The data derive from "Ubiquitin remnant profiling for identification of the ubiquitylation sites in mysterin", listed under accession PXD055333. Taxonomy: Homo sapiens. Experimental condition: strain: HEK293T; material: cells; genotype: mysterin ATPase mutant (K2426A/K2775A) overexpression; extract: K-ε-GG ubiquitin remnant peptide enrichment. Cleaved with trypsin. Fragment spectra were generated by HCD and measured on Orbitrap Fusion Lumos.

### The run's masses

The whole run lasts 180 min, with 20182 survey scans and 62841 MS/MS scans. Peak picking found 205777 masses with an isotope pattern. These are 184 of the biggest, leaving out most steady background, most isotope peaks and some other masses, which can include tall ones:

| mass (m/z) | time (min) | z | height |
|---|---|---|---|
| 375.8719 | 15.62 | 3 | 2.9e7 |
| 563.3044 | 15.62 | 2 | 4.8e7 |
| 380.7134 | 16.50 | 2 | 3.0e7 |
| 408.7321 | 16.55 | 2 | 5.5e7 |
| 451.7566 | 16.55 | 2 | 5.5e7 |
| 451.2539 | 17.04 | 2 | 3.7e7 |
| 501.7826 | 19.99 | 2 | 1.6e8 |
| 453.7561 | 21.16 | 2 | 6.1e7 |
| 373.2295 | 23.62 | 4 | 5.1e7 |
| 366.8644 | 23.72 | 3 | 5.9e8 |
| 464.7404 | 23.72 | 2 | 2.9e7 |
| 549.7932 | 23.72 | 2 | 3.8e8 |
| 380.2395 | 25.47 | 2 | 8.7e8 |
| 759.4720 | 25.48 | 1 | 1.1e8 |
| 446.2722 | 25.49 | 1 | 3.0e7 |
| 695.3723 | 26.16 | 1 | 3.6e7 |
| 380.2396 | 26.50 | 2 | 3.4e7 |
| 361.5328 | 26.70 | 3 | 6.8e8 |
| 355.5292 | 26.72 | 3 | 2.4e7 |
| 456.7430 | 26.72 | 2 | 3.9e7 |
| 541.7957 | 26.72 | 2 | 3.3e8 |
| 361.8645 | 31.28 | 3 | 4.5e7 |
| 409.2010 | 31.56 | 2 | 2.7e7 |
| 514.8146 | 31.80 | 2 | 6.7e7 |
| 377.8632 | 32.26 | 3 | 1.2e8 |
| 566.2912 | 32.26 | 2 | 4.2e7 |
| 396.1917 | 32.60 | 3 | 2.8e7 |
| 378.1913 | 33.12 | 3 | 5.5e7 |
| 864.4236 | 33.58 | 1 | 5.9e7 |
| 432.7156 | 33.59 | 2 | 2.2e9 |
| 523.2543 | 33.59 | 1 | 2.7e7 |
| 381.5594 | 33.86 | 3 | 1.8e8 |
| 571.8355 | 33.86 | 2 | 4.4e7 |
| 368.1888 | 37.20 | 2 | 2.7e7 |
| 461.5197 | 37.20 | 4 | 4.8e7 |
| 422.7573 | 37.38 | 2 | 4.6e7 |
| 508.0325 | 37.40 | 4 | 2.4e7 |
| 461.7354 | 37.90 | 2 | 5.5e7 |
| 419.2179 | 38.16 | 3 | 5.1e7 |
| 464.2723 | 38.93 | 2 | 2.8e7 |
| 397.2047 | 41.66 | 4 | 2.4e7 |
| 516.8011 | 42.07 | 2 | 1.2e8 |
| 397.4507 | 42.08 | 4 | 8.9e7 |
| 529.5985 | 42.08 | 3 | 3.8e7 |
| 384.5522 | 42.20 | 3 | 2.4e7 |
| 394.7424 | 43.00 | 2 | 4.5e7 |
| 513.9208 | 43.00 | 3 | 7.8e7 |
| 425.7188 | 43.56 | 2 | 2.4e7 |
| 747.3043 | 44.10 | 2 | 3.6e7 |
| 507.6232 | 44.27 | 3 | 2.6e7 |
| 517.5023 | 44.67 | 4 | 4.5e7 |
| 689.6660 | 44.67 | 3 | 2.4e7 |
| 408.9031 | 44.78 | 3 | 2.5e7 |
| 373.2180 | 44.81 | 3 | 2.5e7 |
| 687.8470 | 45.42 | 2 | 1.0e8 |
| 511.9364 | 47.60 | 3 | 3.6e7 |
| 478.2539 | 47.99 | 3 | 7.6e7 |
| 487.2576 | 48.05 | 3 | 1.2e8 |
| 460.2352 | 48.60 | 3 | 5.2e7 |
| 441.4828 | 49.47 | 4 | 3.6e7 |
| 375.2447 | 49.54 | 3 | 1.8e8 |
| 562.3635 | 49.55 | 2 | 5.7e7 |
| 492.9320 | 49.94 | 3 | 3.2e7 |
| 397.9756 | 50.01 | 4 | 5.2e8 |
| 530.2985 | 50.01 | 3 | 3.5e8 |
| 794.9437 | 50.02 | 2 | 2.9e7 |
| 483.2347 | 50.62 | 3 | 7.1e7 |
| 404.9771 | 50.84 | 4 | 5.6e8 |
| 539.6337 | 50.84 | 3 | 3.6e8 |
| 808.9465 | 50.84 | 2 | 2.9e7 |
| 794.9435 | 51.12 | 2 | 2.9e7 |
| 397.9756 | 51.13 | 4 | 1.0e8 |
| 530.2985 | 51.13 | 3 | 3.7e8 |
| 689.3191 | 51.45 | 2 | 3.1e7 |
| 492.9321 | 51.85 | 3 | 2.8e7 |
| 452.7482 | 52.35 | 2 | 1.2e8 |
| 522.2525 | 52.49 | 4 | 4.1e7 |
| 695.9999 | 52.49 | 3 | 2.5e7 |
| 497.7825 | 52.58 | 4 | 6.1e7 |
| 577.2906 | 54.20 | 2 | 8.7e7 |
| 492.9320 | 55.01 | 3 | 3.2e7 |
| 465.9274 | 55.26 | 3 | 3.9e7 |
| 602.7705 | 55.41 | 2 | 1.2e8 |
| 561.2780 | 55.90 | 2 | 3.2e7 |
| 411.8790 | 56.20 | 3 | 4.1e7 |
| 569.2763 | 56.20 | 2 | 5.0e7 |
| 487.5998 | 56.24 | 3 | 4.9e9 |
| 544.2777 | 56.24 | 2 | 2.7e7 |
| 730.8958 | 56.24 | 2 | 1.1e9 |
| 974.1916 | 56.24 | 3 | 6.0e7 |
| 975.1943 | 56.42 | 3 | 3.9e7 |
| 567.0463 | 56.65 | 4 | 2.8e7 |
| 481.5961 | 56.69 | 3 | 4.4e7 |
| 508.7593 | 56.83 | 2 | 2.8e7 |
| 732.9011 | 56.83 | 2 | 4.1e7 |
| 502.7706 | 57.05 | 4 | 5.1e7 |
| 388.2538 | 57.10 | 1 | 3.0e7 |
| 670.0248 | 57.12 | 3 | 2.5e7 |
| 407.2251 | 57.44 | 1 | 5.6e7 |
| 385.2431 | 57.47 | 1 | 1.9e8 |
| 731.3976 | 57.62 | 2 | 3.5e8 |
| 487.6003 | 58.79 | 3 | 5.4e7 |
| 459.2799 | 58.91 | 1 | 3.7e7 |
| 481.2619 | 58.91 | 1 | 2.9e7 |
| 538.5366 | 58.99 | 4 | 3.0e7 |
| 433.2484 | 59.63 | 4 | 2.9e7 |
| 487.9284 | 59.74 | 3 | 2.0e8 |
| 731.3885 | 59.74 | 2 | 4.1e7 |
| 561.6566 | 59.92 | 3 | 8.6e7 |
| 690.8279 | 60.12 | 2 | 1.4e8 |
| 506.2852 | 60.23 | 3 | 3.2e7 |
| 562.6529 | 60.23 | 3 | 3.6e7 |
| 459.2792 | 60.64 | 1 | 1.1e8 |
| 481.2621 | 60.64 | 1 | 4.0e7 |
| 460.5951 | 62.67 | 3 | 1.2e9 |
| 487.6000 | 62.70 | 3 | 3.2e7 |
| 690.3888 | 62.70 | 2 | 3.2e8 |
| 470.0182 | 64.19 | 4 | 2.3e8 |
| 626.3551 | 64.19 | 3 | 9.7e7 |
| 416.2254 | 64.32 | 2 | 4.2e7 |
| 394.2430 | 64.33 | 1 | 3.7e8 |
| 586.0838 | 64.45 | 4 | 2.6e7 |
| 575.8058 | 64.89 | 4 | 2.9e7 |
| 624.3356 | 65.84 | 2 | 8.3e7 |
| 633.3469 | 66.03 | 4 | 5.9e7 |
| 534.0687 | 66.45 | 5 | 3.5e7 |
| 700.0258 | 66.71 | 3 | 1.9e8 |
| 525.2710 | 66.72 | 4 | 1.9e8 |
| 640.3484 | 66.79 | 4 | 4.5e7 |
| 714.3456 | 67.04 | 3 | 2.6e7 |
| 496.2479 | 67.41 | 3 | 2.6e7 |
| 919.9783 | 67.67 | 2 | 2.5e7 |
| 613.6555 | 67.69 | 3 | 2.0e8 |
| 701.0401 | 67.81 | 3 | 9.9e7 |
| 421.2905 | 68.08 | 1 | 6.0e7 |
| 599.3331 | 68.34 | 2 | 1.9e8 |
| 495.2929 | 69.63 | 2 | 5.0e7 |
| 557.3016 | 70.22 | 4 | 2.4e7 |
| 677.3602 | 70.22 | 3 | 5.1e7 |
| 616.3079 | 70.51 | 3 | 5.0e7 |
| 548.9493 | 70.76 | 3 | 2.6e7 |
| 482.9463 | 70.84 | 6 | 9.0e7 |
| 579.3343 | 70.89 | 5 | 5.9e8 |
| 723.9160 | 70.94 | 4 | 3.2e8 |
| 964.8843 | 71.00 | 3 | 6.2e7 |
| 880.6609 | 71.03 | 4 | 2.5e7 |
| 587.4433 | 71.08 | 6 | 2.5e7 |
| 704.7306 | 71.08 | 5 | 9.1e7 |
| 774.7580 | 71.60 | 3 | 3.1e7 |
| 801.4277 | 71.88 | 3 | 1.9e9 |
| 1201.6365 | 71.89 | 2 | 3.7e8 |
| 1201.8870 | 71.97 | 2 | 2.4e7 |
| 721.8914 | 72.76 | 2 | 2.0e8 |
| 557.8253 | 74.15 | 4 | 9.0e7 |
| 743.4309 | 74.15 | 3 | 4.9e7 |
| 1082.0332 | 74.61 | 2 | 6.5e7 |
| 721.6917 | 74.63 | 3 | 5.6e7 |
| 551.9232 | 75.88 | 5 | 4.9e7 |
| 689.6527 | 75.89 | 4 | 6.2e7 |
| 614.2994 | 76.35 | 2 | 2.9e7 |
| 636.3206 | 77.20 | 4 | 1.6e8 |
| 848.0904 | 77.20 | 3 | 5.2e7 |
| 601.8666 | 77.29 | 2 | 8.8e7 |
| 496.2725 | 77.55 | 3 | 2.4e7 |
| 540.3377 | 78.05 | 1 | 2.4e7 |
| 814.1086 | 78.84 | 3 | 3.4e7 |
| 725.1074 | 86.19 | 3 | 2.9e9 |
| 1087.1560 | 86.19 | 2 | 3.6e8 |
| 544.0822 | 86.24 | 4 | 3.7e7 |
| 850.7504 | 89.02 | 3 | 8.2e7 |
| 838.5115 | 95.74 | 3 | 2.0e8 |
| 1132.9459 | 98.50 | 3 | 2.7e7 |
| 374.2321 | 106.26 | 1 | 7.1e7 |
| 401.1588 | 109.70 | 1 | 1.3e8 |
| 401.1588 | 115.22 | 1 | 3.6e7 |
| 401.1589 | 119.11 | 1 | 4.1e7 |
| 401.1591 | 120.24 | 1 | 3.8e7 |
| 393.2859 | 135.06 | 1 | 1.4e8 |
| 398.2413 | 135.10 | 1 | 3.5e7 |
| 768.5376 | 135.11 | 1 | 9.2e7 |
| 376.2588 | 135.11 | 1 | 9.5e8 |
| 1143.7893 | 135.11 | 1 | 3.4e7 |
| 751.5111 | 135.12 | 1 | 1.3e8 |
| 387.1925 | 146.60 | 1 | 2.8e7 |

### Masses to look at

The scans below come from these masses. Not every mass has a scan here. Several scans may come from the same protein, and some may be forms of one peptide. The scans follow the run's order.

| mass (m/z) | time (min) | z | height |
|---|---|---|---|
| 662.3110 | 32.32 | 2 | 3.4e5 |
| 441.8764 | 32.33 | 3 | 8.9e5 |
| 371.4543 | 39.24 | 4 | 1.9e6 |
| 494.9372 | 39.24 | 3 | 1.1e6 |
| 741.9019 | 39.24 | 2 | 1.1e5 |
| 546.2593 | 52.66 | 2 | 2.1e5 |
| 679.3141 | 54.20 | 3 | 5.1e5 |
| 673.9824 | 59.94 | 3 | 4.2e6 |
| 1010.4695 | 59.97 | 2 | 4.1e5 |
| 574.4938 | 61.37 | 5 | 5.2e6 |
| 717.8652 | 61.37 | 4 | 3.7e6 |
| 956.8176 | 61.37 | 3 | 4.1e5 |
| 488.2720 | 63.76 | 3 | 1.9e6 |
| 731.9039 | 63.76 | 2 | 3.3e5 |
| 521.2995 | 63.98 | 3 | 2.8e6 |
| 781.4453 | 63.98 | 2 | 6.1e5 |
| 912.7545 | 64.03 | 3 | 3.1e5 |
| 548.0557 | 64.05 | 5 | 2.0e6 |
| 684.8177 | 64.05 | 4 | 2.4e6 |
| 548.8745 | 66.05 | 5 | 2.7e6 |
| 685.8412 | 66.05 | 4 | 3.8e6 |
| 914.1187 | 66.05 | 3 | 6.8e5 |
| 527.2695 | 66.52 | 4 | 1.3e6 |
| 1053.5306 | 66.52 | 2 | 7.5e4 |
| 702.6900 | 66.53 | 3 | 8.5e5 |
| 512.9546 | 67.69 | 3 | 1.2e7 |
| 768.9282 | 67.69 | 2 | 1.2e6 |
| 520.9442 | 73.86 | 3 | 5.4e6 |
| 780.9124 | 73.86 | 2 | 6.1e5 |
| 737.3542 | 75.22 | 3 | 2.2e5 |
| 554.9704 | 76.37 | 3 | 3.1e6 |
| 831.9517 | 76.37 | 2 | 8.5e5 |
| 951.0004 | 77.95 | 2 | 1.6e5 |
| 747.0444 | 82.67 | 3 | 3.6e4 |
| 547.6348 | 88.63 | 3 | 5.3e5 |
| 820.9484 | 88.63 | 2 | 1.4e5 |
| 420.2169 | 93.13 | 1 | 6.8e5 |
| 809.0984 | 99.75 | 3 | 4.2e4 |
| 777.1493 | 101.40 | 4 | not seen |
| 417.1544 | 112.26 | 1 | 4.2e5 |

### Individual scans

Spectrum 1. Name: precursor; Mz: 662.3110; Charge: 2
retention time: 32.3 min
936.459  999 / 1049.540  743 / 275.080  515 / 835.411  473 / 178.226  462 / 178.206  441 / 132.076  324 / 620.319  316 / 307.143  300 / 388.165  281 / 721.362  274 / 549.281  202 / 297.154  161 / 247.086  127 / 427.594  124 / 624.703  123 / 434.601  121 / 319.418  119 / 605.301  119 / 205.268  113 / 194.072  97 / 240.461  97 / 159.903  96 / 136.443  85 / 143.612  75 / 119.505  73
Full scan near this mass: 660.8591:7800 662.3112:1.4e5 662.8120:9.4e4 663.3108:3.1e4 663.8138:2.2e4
Leading candidate: NC[Carbamidomethyl]LTNTAK[GG]C[Carbamidomethyl]K
How sure: 0.98
Source protein: E3 ubiquitin-protein ligase RNF213 (RNF213, Q63HN8)
Interpreted peaks: 936.459 -> y7, 1049.540 -> y8, 275.080 -> b2, 835.411 -> y6, 620.319 -> y4, 307.143 -> y2, 388.165 -> b3, 721.362 -> y5, 549.281 -> y3, 247.086 -> a2

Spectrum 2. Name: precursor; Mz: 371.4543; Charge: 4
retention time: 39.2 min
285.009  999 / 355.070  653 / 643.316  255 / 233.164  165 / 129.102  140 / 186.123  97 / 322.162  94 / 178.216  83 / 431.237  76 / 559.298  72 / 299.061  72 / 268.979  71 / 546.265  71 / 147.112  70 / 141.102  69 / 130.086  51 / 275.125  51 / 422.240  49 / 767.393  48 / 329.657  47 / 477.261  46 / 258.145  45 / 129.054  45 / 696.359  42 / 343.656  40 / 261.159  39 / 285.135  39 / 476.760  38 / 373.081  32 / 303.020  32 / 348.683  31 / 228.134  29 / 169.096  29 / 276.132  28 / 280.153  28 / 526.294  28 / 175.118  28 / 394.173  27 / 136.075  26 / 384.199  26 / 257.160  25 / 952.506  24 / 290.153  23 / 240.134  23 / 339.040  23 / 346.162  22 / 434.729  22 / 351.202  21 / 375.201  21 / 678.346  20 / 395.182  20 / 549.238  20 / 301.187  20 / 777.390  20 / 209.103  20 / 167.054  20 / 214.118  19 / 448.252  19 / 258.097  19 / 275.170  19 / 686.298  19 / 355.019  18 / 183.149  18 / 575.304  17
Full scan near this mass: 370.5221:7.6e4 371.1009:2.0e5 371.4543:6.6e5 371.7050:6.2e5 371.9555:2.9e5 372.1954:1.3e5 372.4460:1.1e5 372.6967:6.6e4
Leading candidate: FINVK[GG]AHHFQK
How sure: 0.99
Source protein: E3 ubiquitin-protein ligase RNF213 (RNF213, Q63HN8)
Interpreted peaks: 233.164 -> a2, 129.102 -> y1-H2O, 559.298 -> y4, 147.112 -> y1, 130.086 -> y1-NH3, 422.240 -> y3, 767.393 -> y6, 258.145 -> y2-NH3, 696.359 -> y5, 261.159 -> b2, 348.683 -> y5++, 280.153 -> y4++, 384.199 -> y6++, 257.160 -> y2-H2O, 375.201 -> b3, 275.170 -> y2

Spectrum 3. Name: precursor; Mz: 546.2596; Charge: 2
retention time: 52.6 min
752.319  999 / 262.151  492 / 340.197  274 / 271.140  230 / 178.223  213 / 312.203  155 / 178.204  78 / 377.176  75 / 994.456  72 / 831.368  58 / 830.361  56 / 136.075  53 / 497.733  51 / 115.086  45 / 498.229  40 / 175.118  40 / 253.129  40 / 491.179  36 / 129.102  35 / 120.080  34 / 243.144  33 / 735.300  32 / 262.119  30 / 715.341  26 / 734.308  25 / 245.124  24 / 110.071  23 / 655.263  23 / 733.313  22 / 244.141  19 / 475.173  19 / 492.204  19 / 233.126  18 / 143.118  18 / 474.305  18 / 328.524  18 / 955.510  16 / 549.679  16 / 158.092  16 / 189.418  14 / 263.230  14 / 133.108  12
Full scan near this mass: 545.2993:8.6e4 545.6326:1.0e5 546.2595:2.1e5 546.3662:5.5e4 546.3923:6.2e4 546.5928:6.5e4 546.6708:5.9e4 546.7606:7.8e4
Leading candidate: PK[GG]PYDDSR
How sure: 0.99
Source protein: E3 ubiquitin-protein ligase RNF213 (RNF213, Q63HN8)
Interpreted peaks: 752.319 -> y6, 262.151 -> y2, 340.197 -> b2, 312.203 -> a2, 377.176 -> y3, 994.456 -> y7, 831.368 -> b6 isotope, 830.361 -> b6, 136.075 -> imm Y, 497.733 -> y7++, 175.118 -> y1, 491.179 -> internal PYDD, 735.300 -> y6-NH3, 715.341 -> b5, 734.308 -> y6-H2O, 245.124 -> y2-NH3, 655.263 -> y5, 244.141 -> y2-H2O, 475.173 -> y4-NH3, 492.204 -> y4, 158.092 -> y1-NH3

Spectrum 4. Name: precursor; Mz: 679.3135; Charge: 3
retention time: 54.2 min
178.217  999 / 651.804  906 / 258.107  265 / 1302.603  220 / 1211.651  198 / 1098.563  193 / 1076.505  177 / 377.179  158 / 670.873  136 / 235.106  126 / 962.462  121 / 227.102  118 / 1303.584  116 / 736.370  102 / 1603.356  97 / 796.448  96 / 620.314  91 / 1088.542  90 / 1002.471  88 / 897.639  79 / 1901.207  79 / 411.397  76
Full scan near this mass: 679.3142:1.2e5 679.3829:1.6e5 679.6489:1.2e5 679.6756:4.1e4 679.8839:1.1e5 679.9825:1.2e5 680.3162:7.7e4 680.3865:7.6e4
Leading candidate: AADFLSEPEGGPEM[Oxidation]AK[GG]EK
How sure: 0.85
Source protein: E3 ubiquitin-protein ligase RNF213 (RNF213, Q63HN8)
Interpreted peaks: 651.804 -> y11++, 258.107 -> b3, 1302.603 -> y11, 1076.505 -> y9, 962.462 -> y7, 227.102 -> internal EP, 736.370 -> y5

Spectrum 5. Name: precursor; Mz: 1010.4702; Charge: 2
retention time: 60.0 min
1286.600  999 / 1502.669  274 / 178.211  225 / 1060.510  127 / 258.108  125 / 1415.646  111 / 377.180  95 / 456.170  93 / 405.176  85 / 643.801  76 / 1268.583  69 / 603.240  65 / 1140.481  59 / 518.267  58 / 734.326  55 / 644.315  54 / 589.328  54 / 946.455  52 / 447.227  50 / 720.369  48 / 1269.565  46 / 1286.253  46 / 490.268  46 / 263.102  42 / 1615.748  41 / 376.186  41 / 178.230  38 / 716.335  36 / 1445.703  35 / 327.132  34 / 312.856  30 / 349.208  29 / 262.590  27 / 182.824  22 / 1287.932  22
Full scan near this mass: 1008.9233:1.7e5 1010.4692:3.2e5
Compared with scan 4, this peptide measures about 15.99 Da lighter. The peaks in common include that scan's b3. Moved by the same mass, divided by the ion's charge: scan 4's y5 to 720.369, y7 to 946.455, y9 to 1060.510, y11 to 1286.600, y11++ to 643.801.
Leading candidate: AADFLSEPEGGPEMAK[GG]EK
How sure: 0.99
Source protein: E3 ubiquitin-protein ligase RNF213 (RNF213, Q63HN8)
Interpreted peaks: 1286.600 -> y11, 1502.669 -> b15, 1060.510 -> y9, 258.108 -> b3, 1415.646 -> y12, 377.180 -> a4, 405.176 -> b4, 643.801 -> y11++, 1268.583 -> y11-H2O, 518.267 -> b5, 734.326 -> b7, 589.328 -> y4, 946.455 -> y7, 720.369 -> y5, 1269.565 -> y11-NH3, 490.268 -> a5, 263.102 -> internal DF, 1615.748 -> y14, 376.186 -> internal DFL, 716.335 -> b7-H2O

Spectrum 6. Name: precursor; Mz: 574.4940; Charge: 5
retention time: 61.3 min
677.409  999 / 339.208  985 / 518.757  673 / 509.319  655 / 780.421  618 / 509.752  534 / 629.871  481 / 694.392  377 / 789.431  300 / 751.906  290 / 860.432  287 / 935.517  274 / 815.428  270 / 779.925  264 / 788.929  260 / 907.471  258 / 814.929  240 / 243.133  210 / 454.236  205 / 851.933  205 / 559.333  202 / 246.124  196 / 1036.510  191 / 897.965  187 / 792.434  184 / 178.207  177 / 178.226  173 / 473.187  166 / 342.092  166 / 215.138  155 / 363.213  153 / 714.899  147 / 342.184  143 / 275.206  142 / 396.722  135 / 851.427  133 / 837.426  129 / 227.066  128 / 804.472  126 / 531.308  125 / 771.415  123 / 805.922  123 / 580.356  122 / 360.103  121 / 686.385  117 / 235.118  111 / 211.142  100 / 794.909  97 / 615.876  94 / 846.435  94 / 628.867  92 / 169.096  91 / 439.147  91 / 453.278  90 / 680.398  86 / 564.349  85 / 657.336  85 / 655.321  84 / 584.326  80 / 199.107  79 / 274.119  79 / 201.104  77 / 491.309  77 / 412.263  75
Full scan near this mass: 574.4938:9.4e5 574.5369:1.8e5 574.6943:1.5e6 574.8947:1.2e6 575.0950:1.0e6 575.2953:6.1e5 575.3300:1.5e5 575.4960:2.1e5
Leading candidate: MPLK[GG]TLHPLLEDGC[Carbamidomethyl]IEDDPAPHKK
How sure: 0.98
Source protein: E3 ubiquitin-protein ligase RNF213 (RNF213, Q63HN8)
Interpreted peaks: 677.409 -> y6, 339.208 -> y6++, 518.757 -> y9++, 509.319 -> y4, 780.421 -> b13++, 509.752 -> y9-H2O++, 629.871 -> b10++, 694.392 -> b11++, 751.906 -> b12++, 860.432 -> b14++, 935.517 -> b7, 907.471 -> y8, 243.133 -> internal LE, 454.236 -> y8++, 851.933 -> b14-H2O++ isotope, 1036.510 -> y9, 792.434 -> y7, 473.187 -> internal IEDD, 342.092 -> internal EDD-H2O, 215.138 -> internal TL, 363.213 -> internal PHK, 342.184 -> b3, 275.206 -> y2, 396.722 -> y7++, 851.427 -> b14-H2O++, 804.472 -> internal PLK[GG]TLH, 531.308 -> internal PAPHK, 771.415 -> b13-H2O++, 580.356 -> y5, 360.103 -> internal EDD, 235.118 -> internal HP, 211.142 -> internal PL, 169.096 -> internal PA, 655.321 -> y11++, 584.326 -> b4, 201.104 -> a2, 491.309 -> y4-H2O, 412.263 -> y3

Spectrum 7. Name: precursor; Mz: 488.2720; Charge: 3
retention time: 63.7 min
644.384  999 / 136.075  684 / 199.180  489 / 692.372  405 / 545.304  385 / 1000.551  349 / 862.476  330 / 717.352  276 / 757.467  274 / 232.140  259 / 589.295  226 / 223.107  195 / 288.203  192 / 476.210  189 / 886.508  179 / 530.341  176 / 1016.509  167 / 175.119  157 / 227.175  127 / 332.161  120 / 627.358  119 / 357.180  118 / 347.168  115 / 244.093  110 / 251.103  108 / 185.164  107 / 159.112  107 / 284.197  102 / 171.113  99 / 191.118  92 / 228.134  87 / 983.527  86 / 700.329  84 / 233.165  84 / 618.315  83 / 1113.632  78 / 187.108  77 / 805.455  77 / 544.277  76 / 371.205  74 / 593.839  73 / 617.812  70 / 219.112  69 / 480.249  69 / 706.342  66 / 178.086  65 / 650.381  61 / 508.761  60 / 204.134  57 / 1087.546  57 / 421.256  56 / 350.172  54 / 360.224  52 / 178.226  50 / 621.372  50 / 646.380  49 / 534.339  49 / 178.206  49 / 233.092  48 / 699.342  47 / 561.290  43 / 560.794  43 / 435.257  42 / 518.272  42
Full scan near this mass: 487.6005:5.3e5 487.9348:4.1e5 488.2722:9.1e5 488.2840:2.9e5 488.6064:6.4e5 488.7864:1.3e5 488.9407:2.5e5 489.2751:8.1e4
Leading candidate: YSVINEINK[GG]IR
How sure: 0.99
Source protein: E3 ubiquitin-protein ligase RNF213 (RNF213, Q63HN8)
Interpreted peaks: 644.384 -> y4, 136.075 -> imm Y, 1000.551 -> y7, 757.467 -> y5, 223.107 -> a2, 288.203 -> y2, 886.508 -> y6, 530.341 -> y3, 175.119 -> y1, 332.161 -> b3-H2O, 627.358 -> y4-NH3, 357.180 -> internal INE, 244.093 -> internal NE, 251.103 -> b2, 159.112 -> internal SV-CO, 228.134 -> internal IN, 983.527 -> y7-NH3, 1113.632 -> y8, 187.108 -> internal SV, 706.342 -> b6, 350.172 -> b3, 233.092 -> b2-H2O

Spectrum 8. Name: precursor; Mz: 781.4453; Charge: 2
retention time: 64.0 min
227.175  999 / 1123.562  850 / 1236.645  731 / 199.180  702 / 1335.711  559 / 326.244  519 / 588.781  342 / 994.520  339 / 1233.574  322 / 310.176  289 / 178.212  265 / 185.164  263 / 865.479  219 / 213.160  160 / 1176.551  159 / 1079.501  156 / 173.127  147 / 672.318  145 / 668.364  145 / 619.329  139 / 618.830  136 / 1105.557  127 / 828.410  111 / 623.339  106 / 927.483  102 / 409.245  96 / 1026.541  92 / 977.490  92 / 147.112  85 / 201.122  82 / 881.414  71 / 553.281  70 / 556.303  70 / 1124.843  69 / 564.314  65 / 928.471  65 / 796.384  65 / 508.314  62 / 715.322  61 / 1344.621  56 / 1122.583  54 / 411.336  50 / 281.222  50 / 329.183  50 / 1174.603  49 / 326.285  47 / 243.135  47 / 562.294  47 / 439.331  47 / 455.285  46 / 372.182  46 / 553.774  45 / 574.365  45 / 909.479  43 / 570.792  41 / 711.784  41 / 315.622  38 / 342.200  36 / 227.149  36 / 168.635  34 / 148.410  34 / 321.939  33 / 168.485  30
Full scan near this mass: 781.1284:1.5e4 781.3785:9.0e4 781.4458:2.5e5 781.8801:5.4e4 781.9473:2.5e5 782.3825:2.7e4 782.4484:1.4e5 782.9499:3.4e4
Leading candidate: LIVIEEK[GG]DVVYK
How sure: 0.99
Source protein: E3 ubiquitin-protein ligase RNF213 (RNF213, Q63HN8)
Interpreted peaks: 227.175 -> b2, 1123.562 -> y8, 1236.645 -> y9, 199.180 -> a2, 1335.711 -> y10, 326.244 -> b3, 994.520 -> y7, 310.176 -> y2, 185.164 -> internal IV-CO, 865.479 -> y6, 213.160 -> internal IV, 668.364 -> y10++, 619.329 -> y9++ isotope, 618.830 -> y9++, 1105.557 -> y8-H2O, 623.339 -> y5, 409.245 -> y3, 977.490 -> y7-NH3, 147.112 -> y1, 553.281 -> y8-H2O++, 508.314 -> y4, 411.336 -> a4, 243.135 -> internal IE, 439.331 -> b4, 455.285 -> internal IVIE, 553.774 -> y8-NH3++, 342.200 -> internal VIE

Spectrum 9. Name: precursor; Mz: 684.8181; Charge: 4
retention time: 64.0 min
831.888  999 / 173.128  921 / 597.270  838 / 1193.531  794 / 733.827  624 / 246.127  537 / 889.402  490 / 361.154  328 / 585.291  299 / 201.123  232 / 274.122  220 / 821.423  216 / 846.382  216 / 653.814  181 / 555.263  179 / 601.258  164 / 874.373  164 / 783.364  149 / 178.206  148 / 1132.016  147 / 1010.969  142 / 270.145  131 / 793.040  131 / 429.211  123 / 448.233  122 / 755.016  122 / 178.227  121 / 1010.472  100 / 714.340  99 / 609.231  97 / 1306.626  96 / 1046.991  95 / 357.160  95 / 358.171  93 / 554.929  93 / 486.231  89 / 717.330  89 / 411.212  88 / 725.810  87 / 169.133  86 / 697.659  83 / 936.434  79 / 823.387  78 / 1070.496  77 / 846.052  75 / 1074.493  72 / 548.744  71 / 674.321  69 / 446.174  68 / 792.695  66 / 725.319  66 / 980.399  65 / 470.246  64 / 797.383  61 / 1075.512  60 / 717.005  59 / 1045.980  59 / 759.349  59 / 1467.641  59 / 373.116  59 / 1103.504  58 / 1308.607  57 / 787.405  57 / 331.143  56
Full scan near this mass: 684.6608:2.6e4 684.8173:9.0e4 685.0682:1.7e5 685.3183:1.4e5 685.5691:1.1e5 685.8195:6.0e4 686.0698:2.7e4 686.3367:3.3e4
Leading candidate: SIC[Carbamidomethyl]LGDAK[GG]DPVC[Carbamidomethyl]LPC[Carbamidomethyl]DHVHC[Carbamidomethyl]LR
How sure: 0.99
Source protein: E3 ubiquitin-protein ligase RNF213 (RNF213, Q63HN8)
Interpreted peaks: 831.888 -> y13++, 173.128 -> a2, 597.270 -> y9++, 1193.531 -> y9, 733.827 -> y11++, 246.127 -> internal IC[Carbamidomethyl]-CO, 889.402 -> y14++, 361.154 -> b3, 585.291 -> y4, 201.123 -> b2, 274.122 -> internal IC[Carbamidomethyl], 821.423 -> y6, 846.382 -> y20+++ isotope, 653.814 -> y10++, 555.263 -> y13+++ isotope, 783.364 -> y12++, 1132.016 -> y18++, 1010.969 -> y15++ isotope, 429.211 -> internal DAK[GG], 448.233 -> y3, 755.016 -> y18+++, 1010.472 -> y15++, 1306.626 -> y10, 357.160 -> internal PVC[Carbamidomethyl], 358.171 -> internal K[GG]D, 554.929 -> y13+++, 486.231 -> internal GDAK[GG], 717.330 -> b7, 411.212 -> y6++, 697.659 -> y16+++, 823.387 -> y13-NH3++, 846.052 -> y20+++, 1074.493 -> b9, 548.744 -> y8++, 446.174 -> internal C[Carbamidomethyl]LGD, 792.695 -> y19+++, 725.319 -> y11-NH3++, 470.246 -> internal PVC[Carbamidomethyl]L, 1045.980 -> y16++, 373.116 -> internal PC[Carbamidomethyl]D, 1103.504 -> y17++, 331.143 -> internal C[Carbamidomethyl]LG

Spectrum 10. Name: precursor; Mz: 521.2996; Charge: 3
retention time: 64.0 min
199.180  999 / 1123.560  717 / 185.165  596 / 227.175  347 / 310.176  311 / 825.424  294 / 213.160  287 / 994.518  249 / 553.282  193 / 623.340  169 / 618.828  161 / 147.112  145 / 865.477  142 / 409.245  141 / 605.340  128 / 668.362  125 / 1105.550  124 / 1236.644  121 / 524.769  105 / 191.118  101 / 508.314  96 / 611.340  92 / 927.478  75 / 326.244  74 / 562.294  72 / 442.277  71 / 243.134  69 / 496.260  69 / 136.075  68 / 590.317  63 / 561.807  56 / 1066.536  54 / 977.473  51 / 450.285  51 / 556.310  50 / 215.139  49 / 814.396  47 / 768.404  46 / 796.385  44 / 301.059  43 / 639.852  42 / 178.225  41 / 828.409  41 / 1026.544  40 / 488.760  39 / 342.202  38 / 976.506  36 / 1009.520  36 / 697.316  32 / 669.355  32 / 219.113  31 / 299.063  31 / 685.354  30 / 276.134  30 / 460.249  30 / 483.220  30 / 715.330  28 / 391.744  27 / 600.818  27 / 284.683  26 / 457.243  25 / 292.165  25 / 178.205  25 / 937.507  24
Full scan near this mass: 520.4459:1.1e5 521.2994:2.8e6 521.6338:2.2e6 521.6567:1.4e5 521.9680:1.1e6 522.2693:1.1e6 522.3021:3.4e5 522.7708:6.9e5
Same neutral mass as scan 8, at another charge and at about the same time. Recurring here: scan 8's y4, y5, y6, y7, y8, y9, y9++ and y10++.
Leading candidate: LIVIEEK[GG]DVVYK
How sure: 0.99
Source protein: E3 ubiquitin-protein ligase RNF213 (RNF213, Q63HN8)
Interpreted peaks: 199.180 -> a2, 1123.560 -> y8, 185.165 -> internal IV-CO, 227.175 -> b2, 310.176 -> y2, 213.160 -> internal IV, 994.518 -> y7, 553.282 -> y8-H2O++, 623.340 -> y5, 618.828 -> y9++, 147.112 -> y1, 865.477 -> y6, 409.245 -> y3, 668.362 -> y10++, 1105.550 -> y8-H2O, 1236.644 -> y9, 508.314 -> y4, 326.244 -> b3, 243.134 -> internal IE, 136.075 -> imm Y, 556.310 -> internal K[GG]DVV, 215.139 -> internal IE-CO, 488.760 -> y7-H2O++, 342.202 -> internal VIE, 976.506 -> y7-H2O, 457.243 -> internal K[GG]DV, 292.165 -> y2-H2O
Likely also present: AFGYYGPLR [z=2] - 219.113 -> b2, 276.134 -> b3, 442.277 -> y4, 605.340 -> y5, 768.404 -> y6, 825.424 -> y7

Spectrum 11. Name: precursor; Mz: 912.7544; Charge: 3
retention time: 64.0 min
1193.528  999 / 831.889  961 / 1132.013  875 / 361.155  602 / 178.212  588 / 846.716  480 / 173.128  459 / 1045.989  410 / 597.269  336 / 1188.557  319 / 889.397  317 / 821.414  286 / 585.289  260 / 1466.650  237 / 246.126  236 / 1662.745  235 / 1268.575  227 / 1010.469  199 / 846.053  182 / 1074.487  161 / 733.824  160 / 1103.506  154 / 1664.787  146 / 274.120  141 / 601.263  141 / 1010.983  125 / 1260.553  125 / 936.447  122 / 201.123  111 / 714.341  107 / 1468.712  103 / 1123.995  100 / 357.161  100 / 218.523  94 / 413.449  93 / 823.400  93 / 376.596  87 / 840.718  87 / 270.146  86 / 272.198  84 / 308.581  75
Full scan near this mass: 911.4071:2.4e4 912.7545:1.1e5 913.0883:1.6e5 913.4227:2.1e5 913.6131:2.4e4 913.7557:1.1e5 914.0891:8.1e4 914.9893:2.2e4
Same neutral mass as scan 9, in a different charge state and at about the same time. The peaks in common include scan 9's y11++, y13++, y14++, y15++, y16++, y17++, y18++ and y20+++.
Leading candidate: SIC[Carbamidomethyl]LGDAK[GG]DPVC[Carbamidomethyl]LPC[Carbamidomethyl]DHVHC[Carbamidomethyl]LR
How sure: 0.99
Source protein: E3 ubiquitin-protein ligase RNF213 (RNF213, Q63HN8)
Interpreted peaks: 1193.528 -> y9, 831.889 -> y13++, 1132.013 -> y18++, 361.155 -> b3, 173.128 -> a2, 1045.989 -> y16++, 597.269 -> y9++, 1188.557 -> y19++, 889.397 -> y14++, 821.414 -> y6, 585.289 -> y4, 1466.650 -> y11, 246.126 -> internal IC[Carbamidomethyl]-CO, 1662.745 -> y13, 1268.575 -> y20++, 1010.469 -> y15++, 846.053 -> y20+++, 1074.487 -> b9, 733.824 -> y11++, 1103.506 -> y17++, 274.120 -> internal IC[Carbamidomethyl], 936.447 -> y7, 201.123 -> b2, 357.161 -> internal PVC[Carbamidomethyl]

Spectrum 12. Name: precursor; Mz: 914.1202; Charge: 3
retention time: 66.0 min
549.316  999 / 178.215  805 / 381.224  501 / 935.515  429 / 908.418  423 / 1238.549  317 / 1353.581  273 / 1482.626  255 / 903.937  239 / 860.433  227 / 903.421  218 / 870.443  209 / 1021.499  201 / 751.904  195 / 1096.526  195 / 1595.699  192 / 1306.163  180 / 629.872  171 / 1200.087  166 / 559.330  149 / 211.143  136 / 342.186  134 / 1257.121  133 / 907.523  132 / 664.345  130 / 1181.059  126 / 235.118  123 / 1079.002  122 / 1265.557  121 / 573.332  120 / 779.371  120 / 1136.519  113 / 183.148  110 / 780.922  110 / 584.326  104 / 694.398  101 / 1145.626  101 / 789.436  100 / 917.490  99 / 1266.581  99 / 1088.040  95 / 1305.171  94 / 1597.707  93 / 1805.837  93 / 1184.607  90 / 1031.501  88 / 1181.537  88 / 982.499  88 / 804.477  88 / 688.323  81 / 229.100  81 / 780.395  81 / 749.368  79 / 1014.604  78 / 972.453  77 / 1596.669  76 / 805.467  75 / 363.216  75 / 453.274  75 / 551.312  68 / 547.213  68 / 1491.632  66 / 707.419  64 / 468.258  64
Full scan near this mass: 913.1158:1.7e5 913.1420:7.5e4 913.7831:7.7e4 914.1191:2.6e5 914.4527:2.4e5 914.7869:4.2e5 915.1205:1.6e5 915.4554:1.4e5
Against scan 6, this peptide measures about 128.09 Da lighter. Recurring here: scan 6's b3, b4, b7, b10++, b11++, b12++ and b14++. Moved by the same mass: scan 6's y4 to 381.224 (y3 here), y6 to 549.316 (y5 here), y7 to 664.345 (y6 here), y8 to 779.371 (y7 here), y9 to 908.418 (y8 here).
Leading candidate: MPLK[GG]TLHPLLEDGC[Carbamidomethyl]IEDDPAPHK
How sure: 0.99
Source protein: E3 ubiquitin-protein ligase RNF213 (RNF213, Q63HN8)
Interpreted peaks: 549.316 -> y5, 381.224 -> y3, 935.515 -> b7, 908.418 -> y8, 1238.549 -> y11, 1353.581 -> y12, 1482.626 -> y13, 860.433 -> b14++, 903.421 -> y16++, 870.443 -> y22+++, 1021.499 -> y9, 751.904 -> b12++, 1096.526 -> b18++, 1595.699 -> y14, 629.872 -> b10++, 1200.087 -> y20++, 211.143 -> internal PL, 342.186 -> b3, 907.523 -> a7, 664.345 -> y6, 235.118 -> internal HP, 1079.002 -> y19++, 573.332 -> b9++, 779.371 -> y7, 1136.519 -> b19-NH3++, 183.148 -> internal PL-CO, 584.326 -> b4, 694.398 -> b11++, 917.490 -> b7-H2O, 1305.171 -> y22++, 1805.837 -> y16, 1181.537 -> y10, 804.477 -> internal PLK[GG]TLH, 229.100 -> b2, 363.216 -> y3-H2O, 453.274 -> internal PLLE, 468.258 -> b7++

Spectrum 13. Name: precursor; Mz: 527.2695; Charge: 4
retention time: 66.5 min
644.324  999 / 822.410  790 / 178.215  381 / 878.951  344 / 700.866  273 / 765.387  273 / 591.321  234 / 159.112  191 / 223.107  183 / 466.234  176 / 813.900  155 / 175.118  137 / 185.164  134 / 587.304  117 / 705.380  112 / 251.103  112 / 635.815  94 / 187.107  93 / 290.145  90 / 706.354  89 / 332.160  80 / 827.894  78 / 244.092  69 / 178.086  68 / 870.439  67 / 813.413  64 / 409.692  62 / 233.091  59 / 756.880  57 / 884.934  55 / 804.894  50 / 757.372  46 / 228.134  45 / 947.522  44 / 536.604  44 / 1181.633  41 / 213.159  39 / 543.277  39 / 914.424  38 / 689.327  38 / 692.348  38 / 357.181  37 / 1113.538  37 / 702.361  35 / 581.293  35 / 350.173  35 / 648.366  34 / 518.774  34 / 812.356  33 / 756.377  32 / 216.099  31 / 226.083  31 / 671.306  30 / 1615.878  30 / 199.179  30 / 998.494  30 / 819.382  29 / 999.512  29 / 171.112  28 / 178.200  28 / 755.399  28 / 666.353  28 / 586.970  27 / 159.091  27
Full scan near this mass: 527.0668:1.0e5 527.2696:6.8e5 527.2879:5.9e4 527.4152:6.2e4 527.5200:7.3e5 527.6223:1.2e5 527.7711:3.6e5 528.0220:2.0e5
Compared with scan 7, this peptide measures about 643.25 Da heavier. Shared peaks include scan 7's b2, b3 and y1.
Leading candidate: YSVINEINK[GG]IRENEDR
How sure: 0.99
Source protein: E3 ubiquitin-protein ligase RNF213 (RNF213, Q63HN8)
Interpreted peaks: 644.324 -> y9++, 822.410 -> y12++, 878.951 -> y13++, 700.866 -> y10++, 765.387 -> y11++, 159.112 -> internal SV-CO, 223.107 -> a2, 466.234 -> y7++, 813.900 -> y12-NH3++, 175.118 -> y1, 185.164 -> internal VI-CO, 587.304 -> y8++, 251.103 -> b2, 635.815 -> y9-NH3++, 187.107 -> internal SV, 290.145 -> y2, 332.160 -> b3-H2O, 244.092 -> internal NE, 870.439 -> y13-NH3++, 409.692 -> y6++, 233.091 -> b2-H2O, 756.880 -> y11-NH3++, 228.134 -> internal IN, 213.159 -> internal VI, 692.348 -> y10-NH3++, 350.173 -> b3, 756.377 -> y11-H2O++, 216.099 -> internal NE-CO, 226.083 -> internal NE-H2O

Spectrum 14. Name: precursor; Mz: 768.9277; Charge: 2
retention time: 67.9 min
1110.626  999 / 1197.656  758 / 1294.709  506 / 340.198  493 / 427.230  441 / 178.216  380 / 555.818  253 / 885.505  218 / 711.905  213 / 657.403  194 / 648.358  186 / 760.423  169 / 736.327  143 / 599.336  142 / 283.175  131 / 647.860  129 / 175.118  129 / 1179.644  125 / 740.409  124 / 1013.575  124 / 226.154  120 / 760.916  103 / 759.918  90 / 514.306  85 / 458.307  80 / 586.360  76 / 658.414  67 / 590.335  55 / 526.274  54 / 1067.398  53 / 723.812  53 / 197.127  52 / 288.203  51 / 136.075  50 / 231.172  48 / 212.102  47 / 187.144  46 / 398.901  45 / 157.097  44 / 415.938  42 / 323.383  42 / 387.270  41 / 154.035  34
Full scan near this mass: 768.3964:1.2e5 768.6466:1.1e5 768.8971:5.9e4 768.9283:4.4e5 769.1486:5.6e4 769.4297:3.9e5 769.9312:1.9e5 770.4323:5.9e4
Leading candidate: K[GG]PSPQDIAQAVLR
How sure: 0.99
Source protein: E3 ubiquitin-protein ligase RNF213 (RNF213, Q63HN8)
Interpreted peaks: 1110.626 -> y10, 1197.656 -> y11, 1294.709 -> y12, 340.198 -> b2, 427.230 -> b3, 555.818 -> y10++, 885.505 -> y8, 657.403 -> y6, 648.358 -> y12++ isotope, 760.423 -> precursor-NH3++, 599.336 -> y11++, 647.860 -> y12++, 175.118 -> y1, 1179.644 -> y11-H2O, 1013.575 -> y9, 759.918 -> precursor-H2O++, 458.307 -> y4, 586.360 -> y5, 590.335 -> y11-H2O++, 288.203 -> y2, 387.270 -> y3

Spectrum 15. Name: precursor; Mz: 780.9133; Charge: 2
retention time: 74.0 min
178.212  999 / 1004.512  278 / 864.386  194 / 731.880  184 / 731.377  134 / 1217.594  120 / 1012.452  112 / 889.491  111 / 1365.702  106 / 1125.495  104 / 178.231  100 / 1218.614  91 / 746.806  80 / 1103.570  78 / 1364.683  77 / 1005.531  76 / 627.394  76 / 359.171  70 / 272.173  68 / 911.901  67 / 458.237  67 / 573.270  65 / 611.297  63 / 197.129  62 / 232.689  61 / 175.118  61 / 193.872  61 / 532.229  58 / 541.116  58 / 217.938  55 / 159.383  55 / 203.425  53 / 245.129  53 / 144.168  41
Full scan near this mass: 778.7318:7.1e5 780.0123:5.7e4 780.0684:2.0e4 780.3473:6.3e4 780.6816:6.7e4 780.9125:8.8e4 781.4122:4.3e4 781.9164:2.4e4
Leading candidate: VPFNVDFDK[GG]LPR
How sure: 0.99
Source protein: E3 ubiquitin-protein ligase RNF213 (RNF213, Q63HN8)
Interpreted peaks: 1004.512 -> y7, 731.880 -> y11++ isotope, 731.377 -> y11++, 889.491 -> y6, 1103.570 -> y8, 1364.683 -> y10, 627.394 -> y4, 359.171 -> internal PFN, 272.173 -> y2, 458.237 -> b4, 197.129 -> b2, 175.118 -> y1

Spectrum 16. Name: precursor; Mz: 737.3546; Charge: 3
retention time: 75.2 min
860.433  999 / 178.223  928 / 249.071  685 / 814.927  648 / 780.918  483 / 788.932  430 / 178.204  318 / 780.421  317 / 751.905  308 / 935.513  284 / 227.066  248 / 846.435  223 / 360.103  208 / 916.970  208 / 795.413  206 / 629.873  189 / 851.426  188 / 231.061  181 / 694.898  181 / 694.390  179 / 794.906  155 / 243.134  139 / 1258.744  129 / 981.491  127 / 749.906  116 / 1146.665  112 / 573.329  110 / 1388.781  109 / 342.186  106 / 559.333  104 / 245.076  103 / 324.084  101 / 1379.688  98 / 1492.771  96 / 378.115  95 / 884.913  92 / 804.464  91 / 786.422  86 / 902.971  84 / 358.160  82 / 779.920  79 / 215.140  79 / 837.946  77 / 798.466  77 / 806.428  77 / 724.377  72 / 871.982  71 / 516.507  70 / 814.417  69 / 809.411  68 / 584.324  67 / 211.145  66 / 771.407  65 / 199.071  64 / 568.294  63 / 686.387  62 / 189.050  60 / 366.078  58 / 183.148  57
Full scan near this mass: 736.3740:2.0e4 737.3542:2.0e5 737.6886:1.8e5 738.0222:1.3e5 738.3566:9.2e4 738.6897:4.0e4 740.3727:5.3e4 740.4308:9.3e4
Relative to scan 12, the neutral mass is about 530.30 Da lighter. The peaks in common include that scan's b3, b4, b7, b9++, b10++, b11++, b12++ and b14++. Shifted by that mass: scan 12's y7 to 249.071 (y2 here), y8 to 378.115 (y3 here).
Leading candidate: MPLK[GG]TLHPLLEDGC[Carbamidomethyl]IEDD
How sure: 0.99
Source protein: E3 ubiquitin-protein ligase RNF213 (RNF213, Q63HN8)
Interpreted peaks: 860.433 -> b14++, 249.071 -> y2, 780.918 -> b13++ isotope, 780.421 -> b13++, 751.905 -> b12++, 935.513 -> b7, 227.066 -> internal ED-H2O, 360.103 -> y3-H2O, 916.970 -> b15++, 629.873 -> b10++, 851.426 -> b14-H2O++, 231.061 -> y2-H2O, 694.390 -> b11++, 243.134 -> internal LE, 1258.744 -> b10, 981.491 -> b16++, 573.329 -> b9++, 342.186 -> b3, 245.076 -> internal ED, 378.115 -> y3, 358.160 -> internal LED, 215.140 -> internal TL, 798.466 -> b6, 584.324 -> b4, 211.145 -> internal PL, 771.407 -> b13-H2O++, 183.148 -> internal PL-CO

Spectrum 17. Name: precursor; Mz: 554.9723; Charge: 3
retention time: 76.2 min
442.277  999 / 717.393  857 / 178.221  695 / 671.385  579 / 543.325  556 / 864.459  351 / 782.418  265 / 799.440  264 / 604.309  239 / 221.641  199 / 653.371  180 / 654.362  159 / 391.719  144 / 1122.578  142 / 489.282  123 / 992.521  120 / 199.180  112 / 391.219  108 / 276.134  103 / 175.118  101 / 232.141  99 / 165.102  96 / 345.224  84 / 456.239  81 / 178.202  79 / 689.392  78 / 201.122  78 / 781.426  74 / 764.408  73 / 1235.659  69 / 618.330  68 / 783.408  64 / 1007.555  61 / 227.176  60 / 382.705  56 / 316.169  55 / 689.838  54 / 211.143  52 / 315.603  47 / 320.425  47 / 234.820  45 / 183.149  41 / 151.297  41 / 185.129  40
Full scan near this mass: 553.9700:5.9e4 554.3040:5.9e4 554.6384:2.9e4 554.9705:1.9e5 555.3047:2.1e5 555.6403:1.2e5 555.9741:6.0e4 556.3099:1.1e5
Leading candidate: K[GG]FVDIFQQTPLGR
How sure: 0.99
Source protein: E3 ubiquitin-protein ligase RNF213 (RNF213, Q63HN8)
Interpreted peaks: 442.277 -> y4, 717.393 -> b5, 671.385 -> y6, 543.325 -> y5, 864.459 -> b6, 782.418 -> y7-NH3, 799.440 -> y7, 604.309 -> b4, 221.641 -> y4++, 653.371 -> y6-H2O, 654.362 -> y6-NH3, 489.282 -> b3, 992.521 -> b7, 391.219 -> y7-H2O++, 276.134 -> internal FQ, 175.118 -> y1, 232.141 -> y2, 345.224 -> y3, 781.426 -> y7-H2O, 211.143 -> internal PL, 183.149 -> internal PL-CO

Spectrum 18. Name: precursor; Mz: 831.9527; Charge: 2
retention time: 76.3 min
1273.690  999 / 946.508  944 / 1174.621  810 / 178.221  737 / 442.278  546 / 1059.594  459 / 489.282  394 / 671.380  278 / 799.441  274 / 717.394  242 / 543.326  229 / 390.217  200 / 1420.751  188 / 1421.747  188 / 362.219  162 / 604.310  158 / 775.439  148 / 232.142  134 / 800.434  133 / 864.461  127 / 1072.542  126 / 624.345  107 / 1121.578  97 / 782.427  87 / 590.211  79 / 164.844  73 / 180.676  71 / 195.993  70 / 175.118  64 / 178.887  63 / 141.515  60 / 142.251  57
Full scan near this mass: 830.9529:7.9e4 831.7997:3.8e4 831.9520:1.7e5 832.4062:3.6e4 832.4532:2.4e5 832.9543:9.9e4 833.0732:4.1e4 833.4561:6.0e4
The same neutral mass as scan 17, in a different charge state and at about the same time. Recurring here: that scan's b5, b6, y1, y2, y4, y5, y6 and y7.
Leading candidate: K[GG]FVDIFQQTPLGR
How sure: 0.99
Source protein: E3 ubiquitin-protein ligase RNF213 (RNF213, Q63HN8)
Interpreted peaks: 1273.690 -> y11, 946.508 -> y8, 1174.621 -> y10, 442.278 -> y4, 1059.594 -> y9, 489.282 -> b3, 671.380 -> y6, 799.441 -> y7, 717.394 -> b5, 543.326 -> y5, 390.217 -> b2, 1420.751 -> y12, 1421.747 -> y12 isotope, 362.219 -> a2, 604.310 -> b4, 232.142 -> y2, 864.461 -> b6, 175.118 -> y1

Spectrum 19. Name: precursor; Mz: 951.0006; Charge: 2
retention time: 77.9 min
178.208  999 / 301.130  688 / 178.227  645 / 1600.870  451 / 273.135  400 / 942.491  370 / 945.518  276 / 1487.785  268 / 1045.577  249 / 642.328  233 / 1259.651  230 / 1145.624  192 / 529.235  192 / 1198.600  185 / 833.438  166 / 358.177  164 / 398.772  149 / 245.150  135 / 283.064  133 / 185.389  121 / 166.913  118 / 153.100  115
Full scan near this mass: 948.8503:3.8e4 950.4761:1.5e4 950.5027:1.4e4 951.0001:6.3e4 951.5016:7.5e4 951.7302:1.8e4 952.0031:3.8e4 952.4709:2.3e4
Leading candidate: HYLDINTVLEK[GG]WQK
How sure: 0.75
Could also be: HYLDINTVLEKWQK[GG] (0.20)
Source protein: E3 ubiquitin-protein ligase RNF213 (RNF213, Q63HN8)
Interpreted peaks (first sequence): 301.130 -> b2, 1600.870 -> y12, 273.135 -> a2, 942.491 -> precursor-NH3++, 945.518 -> y6, 1487.785 -> y11, 642.328 -> b5, 1259.651 -> y9, 1145.624 -> y8, 529.235 -> b4, 1198.600 -> b10

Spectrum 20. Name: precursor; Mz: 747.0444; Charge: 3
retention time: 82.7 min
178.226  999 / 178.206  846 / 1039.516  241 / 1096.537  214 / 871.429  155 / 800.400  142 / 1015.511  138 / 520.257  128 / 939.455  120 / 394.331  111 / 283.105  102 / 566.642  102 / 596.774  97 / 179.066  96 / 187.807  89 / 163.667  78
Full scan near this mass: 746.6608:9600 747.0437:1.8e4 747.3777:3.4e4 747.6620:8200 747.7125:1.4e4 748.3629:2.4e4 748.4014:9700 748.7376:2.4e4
Leading candidate: AK[GG]TIVADAMQGPAAYSDLFR
How sure: 0.90
Source protein: E3 ubiquitin-protein ligase RNF213 (RNF213, Q63HN8)
Interpreted peaks: 1039.516 -> y9, 1096.537 -> y10, 871.429 -> y7, 800.400 -> y6, 1015.511 -> b9, 520.257 -> y9++

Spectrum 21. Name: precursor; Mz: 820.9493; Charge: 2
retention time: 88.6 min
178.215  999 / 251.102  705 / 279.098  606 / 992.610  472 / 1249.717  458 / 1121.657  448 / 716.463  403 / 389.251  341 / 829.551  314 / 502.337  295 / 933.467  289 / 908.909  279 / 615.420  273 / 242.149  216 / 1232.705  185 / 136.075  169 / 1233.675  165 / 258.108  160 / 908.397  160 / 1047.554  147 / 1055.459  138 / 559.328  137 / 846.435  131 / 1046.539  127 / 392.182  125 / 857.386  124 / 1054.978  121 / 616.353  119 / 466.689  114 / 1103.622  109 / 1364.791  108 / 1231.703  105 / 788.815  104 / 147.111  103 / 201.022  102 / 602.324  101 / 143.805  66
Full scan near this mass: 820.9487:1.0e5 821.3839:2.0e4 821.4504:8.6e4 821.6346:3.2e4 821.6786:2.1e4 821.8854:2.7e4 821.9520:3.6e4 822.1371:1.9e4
Leading candidate: DYIQEYLTLLK[GG]K
How sure: 0.95
Source protein: E3 ubiquitin-protein ligase RNF213 (RNF213, Q63HN8)
Interpreted peaks: 251.102 -> a2, 279.098 -> b2, 992.610 -> y7, 1249.717 -> y9, 1121.657 -> y8, 716.463 -> y5, 389.251 -> y2, 829.551 -> y6, 502.337 -> y3, 615.420 -> y4, 242.149 -> internal IQ, 136.075 -> imm Y, 258.108 -> internal QE, 908.397 -> b7-NH3, 392.182 -> b3, 616.353 -> y9-H2O++, 1231.703 -> y9-H2O, 147.111 -> y1

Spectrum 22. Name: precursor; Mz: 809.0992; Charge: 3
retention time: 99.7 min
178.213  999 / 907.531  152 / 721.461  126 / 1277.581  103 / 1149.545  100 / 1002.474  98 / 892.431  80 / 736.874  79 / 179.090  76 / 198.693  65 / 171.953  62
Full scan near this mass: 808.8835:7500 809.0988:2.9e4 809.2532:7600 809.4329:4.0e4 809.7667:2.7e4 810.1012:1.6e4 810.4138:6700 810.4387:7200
Leading candidate: APKPTLLWLQQFDTEYSFLK
How sure: 0.90
Source protein: E3 ubiquitin-protein ligase RNF213 (RNF213, Q63HN8)
Interpreted peaks: 907.531 -> b8, 721.461 -> b7, 1277.581 -> y10, 1149.545 -> y9, 1002.474 -> y8

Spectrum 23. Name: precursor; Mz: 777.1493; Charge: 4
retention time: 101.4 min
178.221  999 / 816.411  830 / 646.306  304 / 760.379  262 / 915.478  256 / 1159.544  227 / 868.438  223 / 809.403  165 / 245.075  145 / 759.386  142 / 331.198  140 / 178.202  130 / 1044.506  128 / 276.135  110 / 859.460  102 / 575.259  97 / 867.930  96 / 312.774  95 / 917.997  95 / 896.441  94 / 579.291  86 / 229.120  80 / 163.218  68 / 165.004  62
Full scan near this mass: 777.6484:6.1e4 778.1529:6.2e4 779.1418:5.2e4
Leading candidate: FQQGK[GG]DLQQYVSVVVLDEVGLAEDSPK
How sure: 0.90
Source protein: E3 ubiquitin-protein ligase RNF213 (RNF213, Q63HN8)
Interpreted peaks: 816.411 -> y8, 646.306 -> y6, 915.478 -> y9, 1159.544 -> y11, 809.403 -> b13-H2O++, 245.075 -> internal DE, 759.386 -> y7, 331.198 -> y3, 1044.506 -> y10, 276.135 -> b2, 575.259 -> y5, 867.930 -> b14++, 229.120 -> internal DL

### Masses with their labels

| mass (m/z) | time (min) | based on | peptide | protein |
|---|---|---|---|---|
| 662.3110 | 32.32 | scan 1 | NC[Carbamidomethyl]LTNTAK[GG]C[Carbamidomethyl]K | RNF213 |
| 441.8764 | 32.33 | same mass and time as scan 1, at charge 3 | NC[Carbamidomethyl]LTNTAK[GG]C[Carbamidomethyl]K | RNF213 |
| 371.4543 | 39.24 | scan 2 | FINVK[GG]AHHFQK | RNF213 |
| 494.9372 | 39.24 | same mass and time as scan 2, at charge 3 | FINVK[GG]AHHFQK | RNF213 |
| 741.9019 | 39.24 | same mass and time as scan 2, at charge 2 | FINVK[GG]AHHFQK | RNF213 |
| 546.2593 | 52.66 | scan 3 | PK[GG]PYDDSR | RNF213 |
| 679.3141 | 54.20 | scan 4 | AADFLSEPEGGPEM[Oxidation]AK[GG]EK | RNF213 |
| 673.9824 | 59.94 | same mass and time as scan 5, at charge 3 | AADFLSEPEGGPEMAK[GG]EK | RNF213 |
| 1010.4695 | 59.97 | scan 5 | AADFLSEPEGGPEMAK[GG]EK | RNF213 |
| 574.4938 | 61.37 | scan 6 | MPLK[GG]TLHPLLEDGC[Carbamidomethyl]IEDDPAPHKK | RNF213 |
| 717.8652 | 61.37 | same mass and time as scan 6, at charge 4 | MPLK[GG]TLHPLLEDGC[Carbamidomethyl]IEDDPAPHKK | RNF213 |
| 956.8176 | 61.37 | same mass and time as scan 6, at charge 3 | MPLK[GG]TLHPLLEDGC[Carbamidomethyl]IEDDPAPHKK | RNF213 |
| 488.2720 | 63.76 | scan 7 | YSVINEINK[GG]IR | RNF213 |
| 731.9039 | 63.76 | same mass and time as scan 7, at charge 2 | YSVINEINK[GG]IR | RNF213 |
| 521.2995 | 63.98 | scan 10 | LIVIEEK[GG]DVVYK | RNF213 |
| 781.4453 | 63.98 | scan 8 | LIVIEEK[GG]DVVYK | RNF213 |
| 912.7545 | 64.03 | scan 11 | SIC[Carbamidomethyl]LGDAK[GG]DPVC[Carbamidomethyl]LPC[Carbamidomethyl]DHVHC[Carbamidomethyl]LR | RNF213 |
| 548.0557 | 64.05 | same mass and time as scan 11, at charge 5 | SIC[Carbamidomethyl]LGDAK[GG]DPVC[Carbamidomethyl]LPC[Carbamidomethyl]DHVHC[Carbamidomethyl]LR | RNF213 |
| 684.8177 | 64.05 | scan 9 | SIC[Carbamidomethyl]LGDAK[GG]DPVC[Carbamidomethyl]LPC[Carbamidomethyl]DHVHC[Carbamidomethyl]LR | RNF213 |
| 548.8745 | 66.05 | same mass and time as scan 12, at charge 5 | MPLK[GG]TLHPLLEDGC[Carbamidomethyl]IEDDPAPHK | RNF213 |
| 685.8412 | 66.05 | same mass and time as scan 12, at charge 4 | MPLK[GG]TLHPLLEDGC[Carbamidomethyl]IEDDPAPHK | RNF213 |
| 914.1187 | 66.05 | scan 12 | MPLK[GG]TLHPLLEDGC[Carbamidomethyl]IEDDPAPHK | RNF213 |
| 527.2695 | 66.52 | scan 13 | YSVINEINK[GG]IRENEDR | RNF213 |
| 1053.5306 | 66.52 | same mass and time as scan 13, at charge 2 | YSVINEINK[GG]IRENEDR | RNF213 |
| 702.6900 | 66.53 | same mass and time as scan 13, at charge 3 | YSVINEINK[GG]IRENEDR | RNF213 |
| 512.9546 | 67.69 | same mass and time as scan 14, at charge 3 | K[GG]PSPQDIAQAVLR | RNF213 |
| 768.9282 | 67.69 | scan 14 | K[GG]PSPQDIAQAVLR | RNF213 |
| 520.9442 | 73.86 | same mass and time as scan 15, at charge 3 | VPFNVDFDK[GG]LPR | RNF213 |
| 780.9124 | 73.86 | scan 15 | VPFNVDFDK[GG]LPR | RNF213 |
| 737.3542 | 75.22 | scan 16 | MPLK[GG]TLHPLLEDGC[Carbamidomethyl]IEDD | RNF213 |
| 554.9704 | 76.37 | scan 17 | K[GG]FVDIFQQTPLGR | RNF213 |
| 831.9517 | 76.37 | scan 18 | K[GG]FVDIFQQTPLGR | RNF213 |
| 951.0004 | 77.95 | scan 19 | HYLDINTVLEK[GG]WQK (site uncertain) | RNF213 |
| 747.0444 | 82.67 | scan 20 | AK[GG]TIVADAMQGPAAYSDLFR | RNF213 |
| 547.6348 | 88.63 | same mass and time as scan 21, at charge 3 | DYIQEYLTLLK[GG]K | RNF213 |
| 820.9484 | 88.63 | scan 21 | DYIQEYLTLLK[GG]K | RNF213 |
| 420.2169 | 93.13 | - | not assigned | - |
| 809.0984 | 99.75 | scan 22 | APKPTLLWLQQFDTEYSFLK | RNF213 |
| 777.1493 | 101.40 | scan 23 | FQQGK[GG]DLQQYVSVVVLDEVGLAEDSPK | RNF213 |
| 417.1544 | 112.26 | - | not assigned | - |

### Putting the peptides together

- Scans 1, 2, 3, 4, 5, 6, 7, 8, 9, 10, 11, 12, 13, 14, 15, 16, 17, 18, 19, 20, 21, 22 and 23: 19 peptides of E3 ubiquitin-protein ligase RNF213 (RNF213, Q63HN8). These scans cover residues 2359-2370, 2712-2719, 2778-2797, 2828-2878, 2973-2985, 3148-3159, 3172-3185, 3198-3208, 3341-3360, 3364-3373, 3396-3411, 3738-3750, 3998-4019, 4148-4159 and 4239-4256 of its 5207 residues.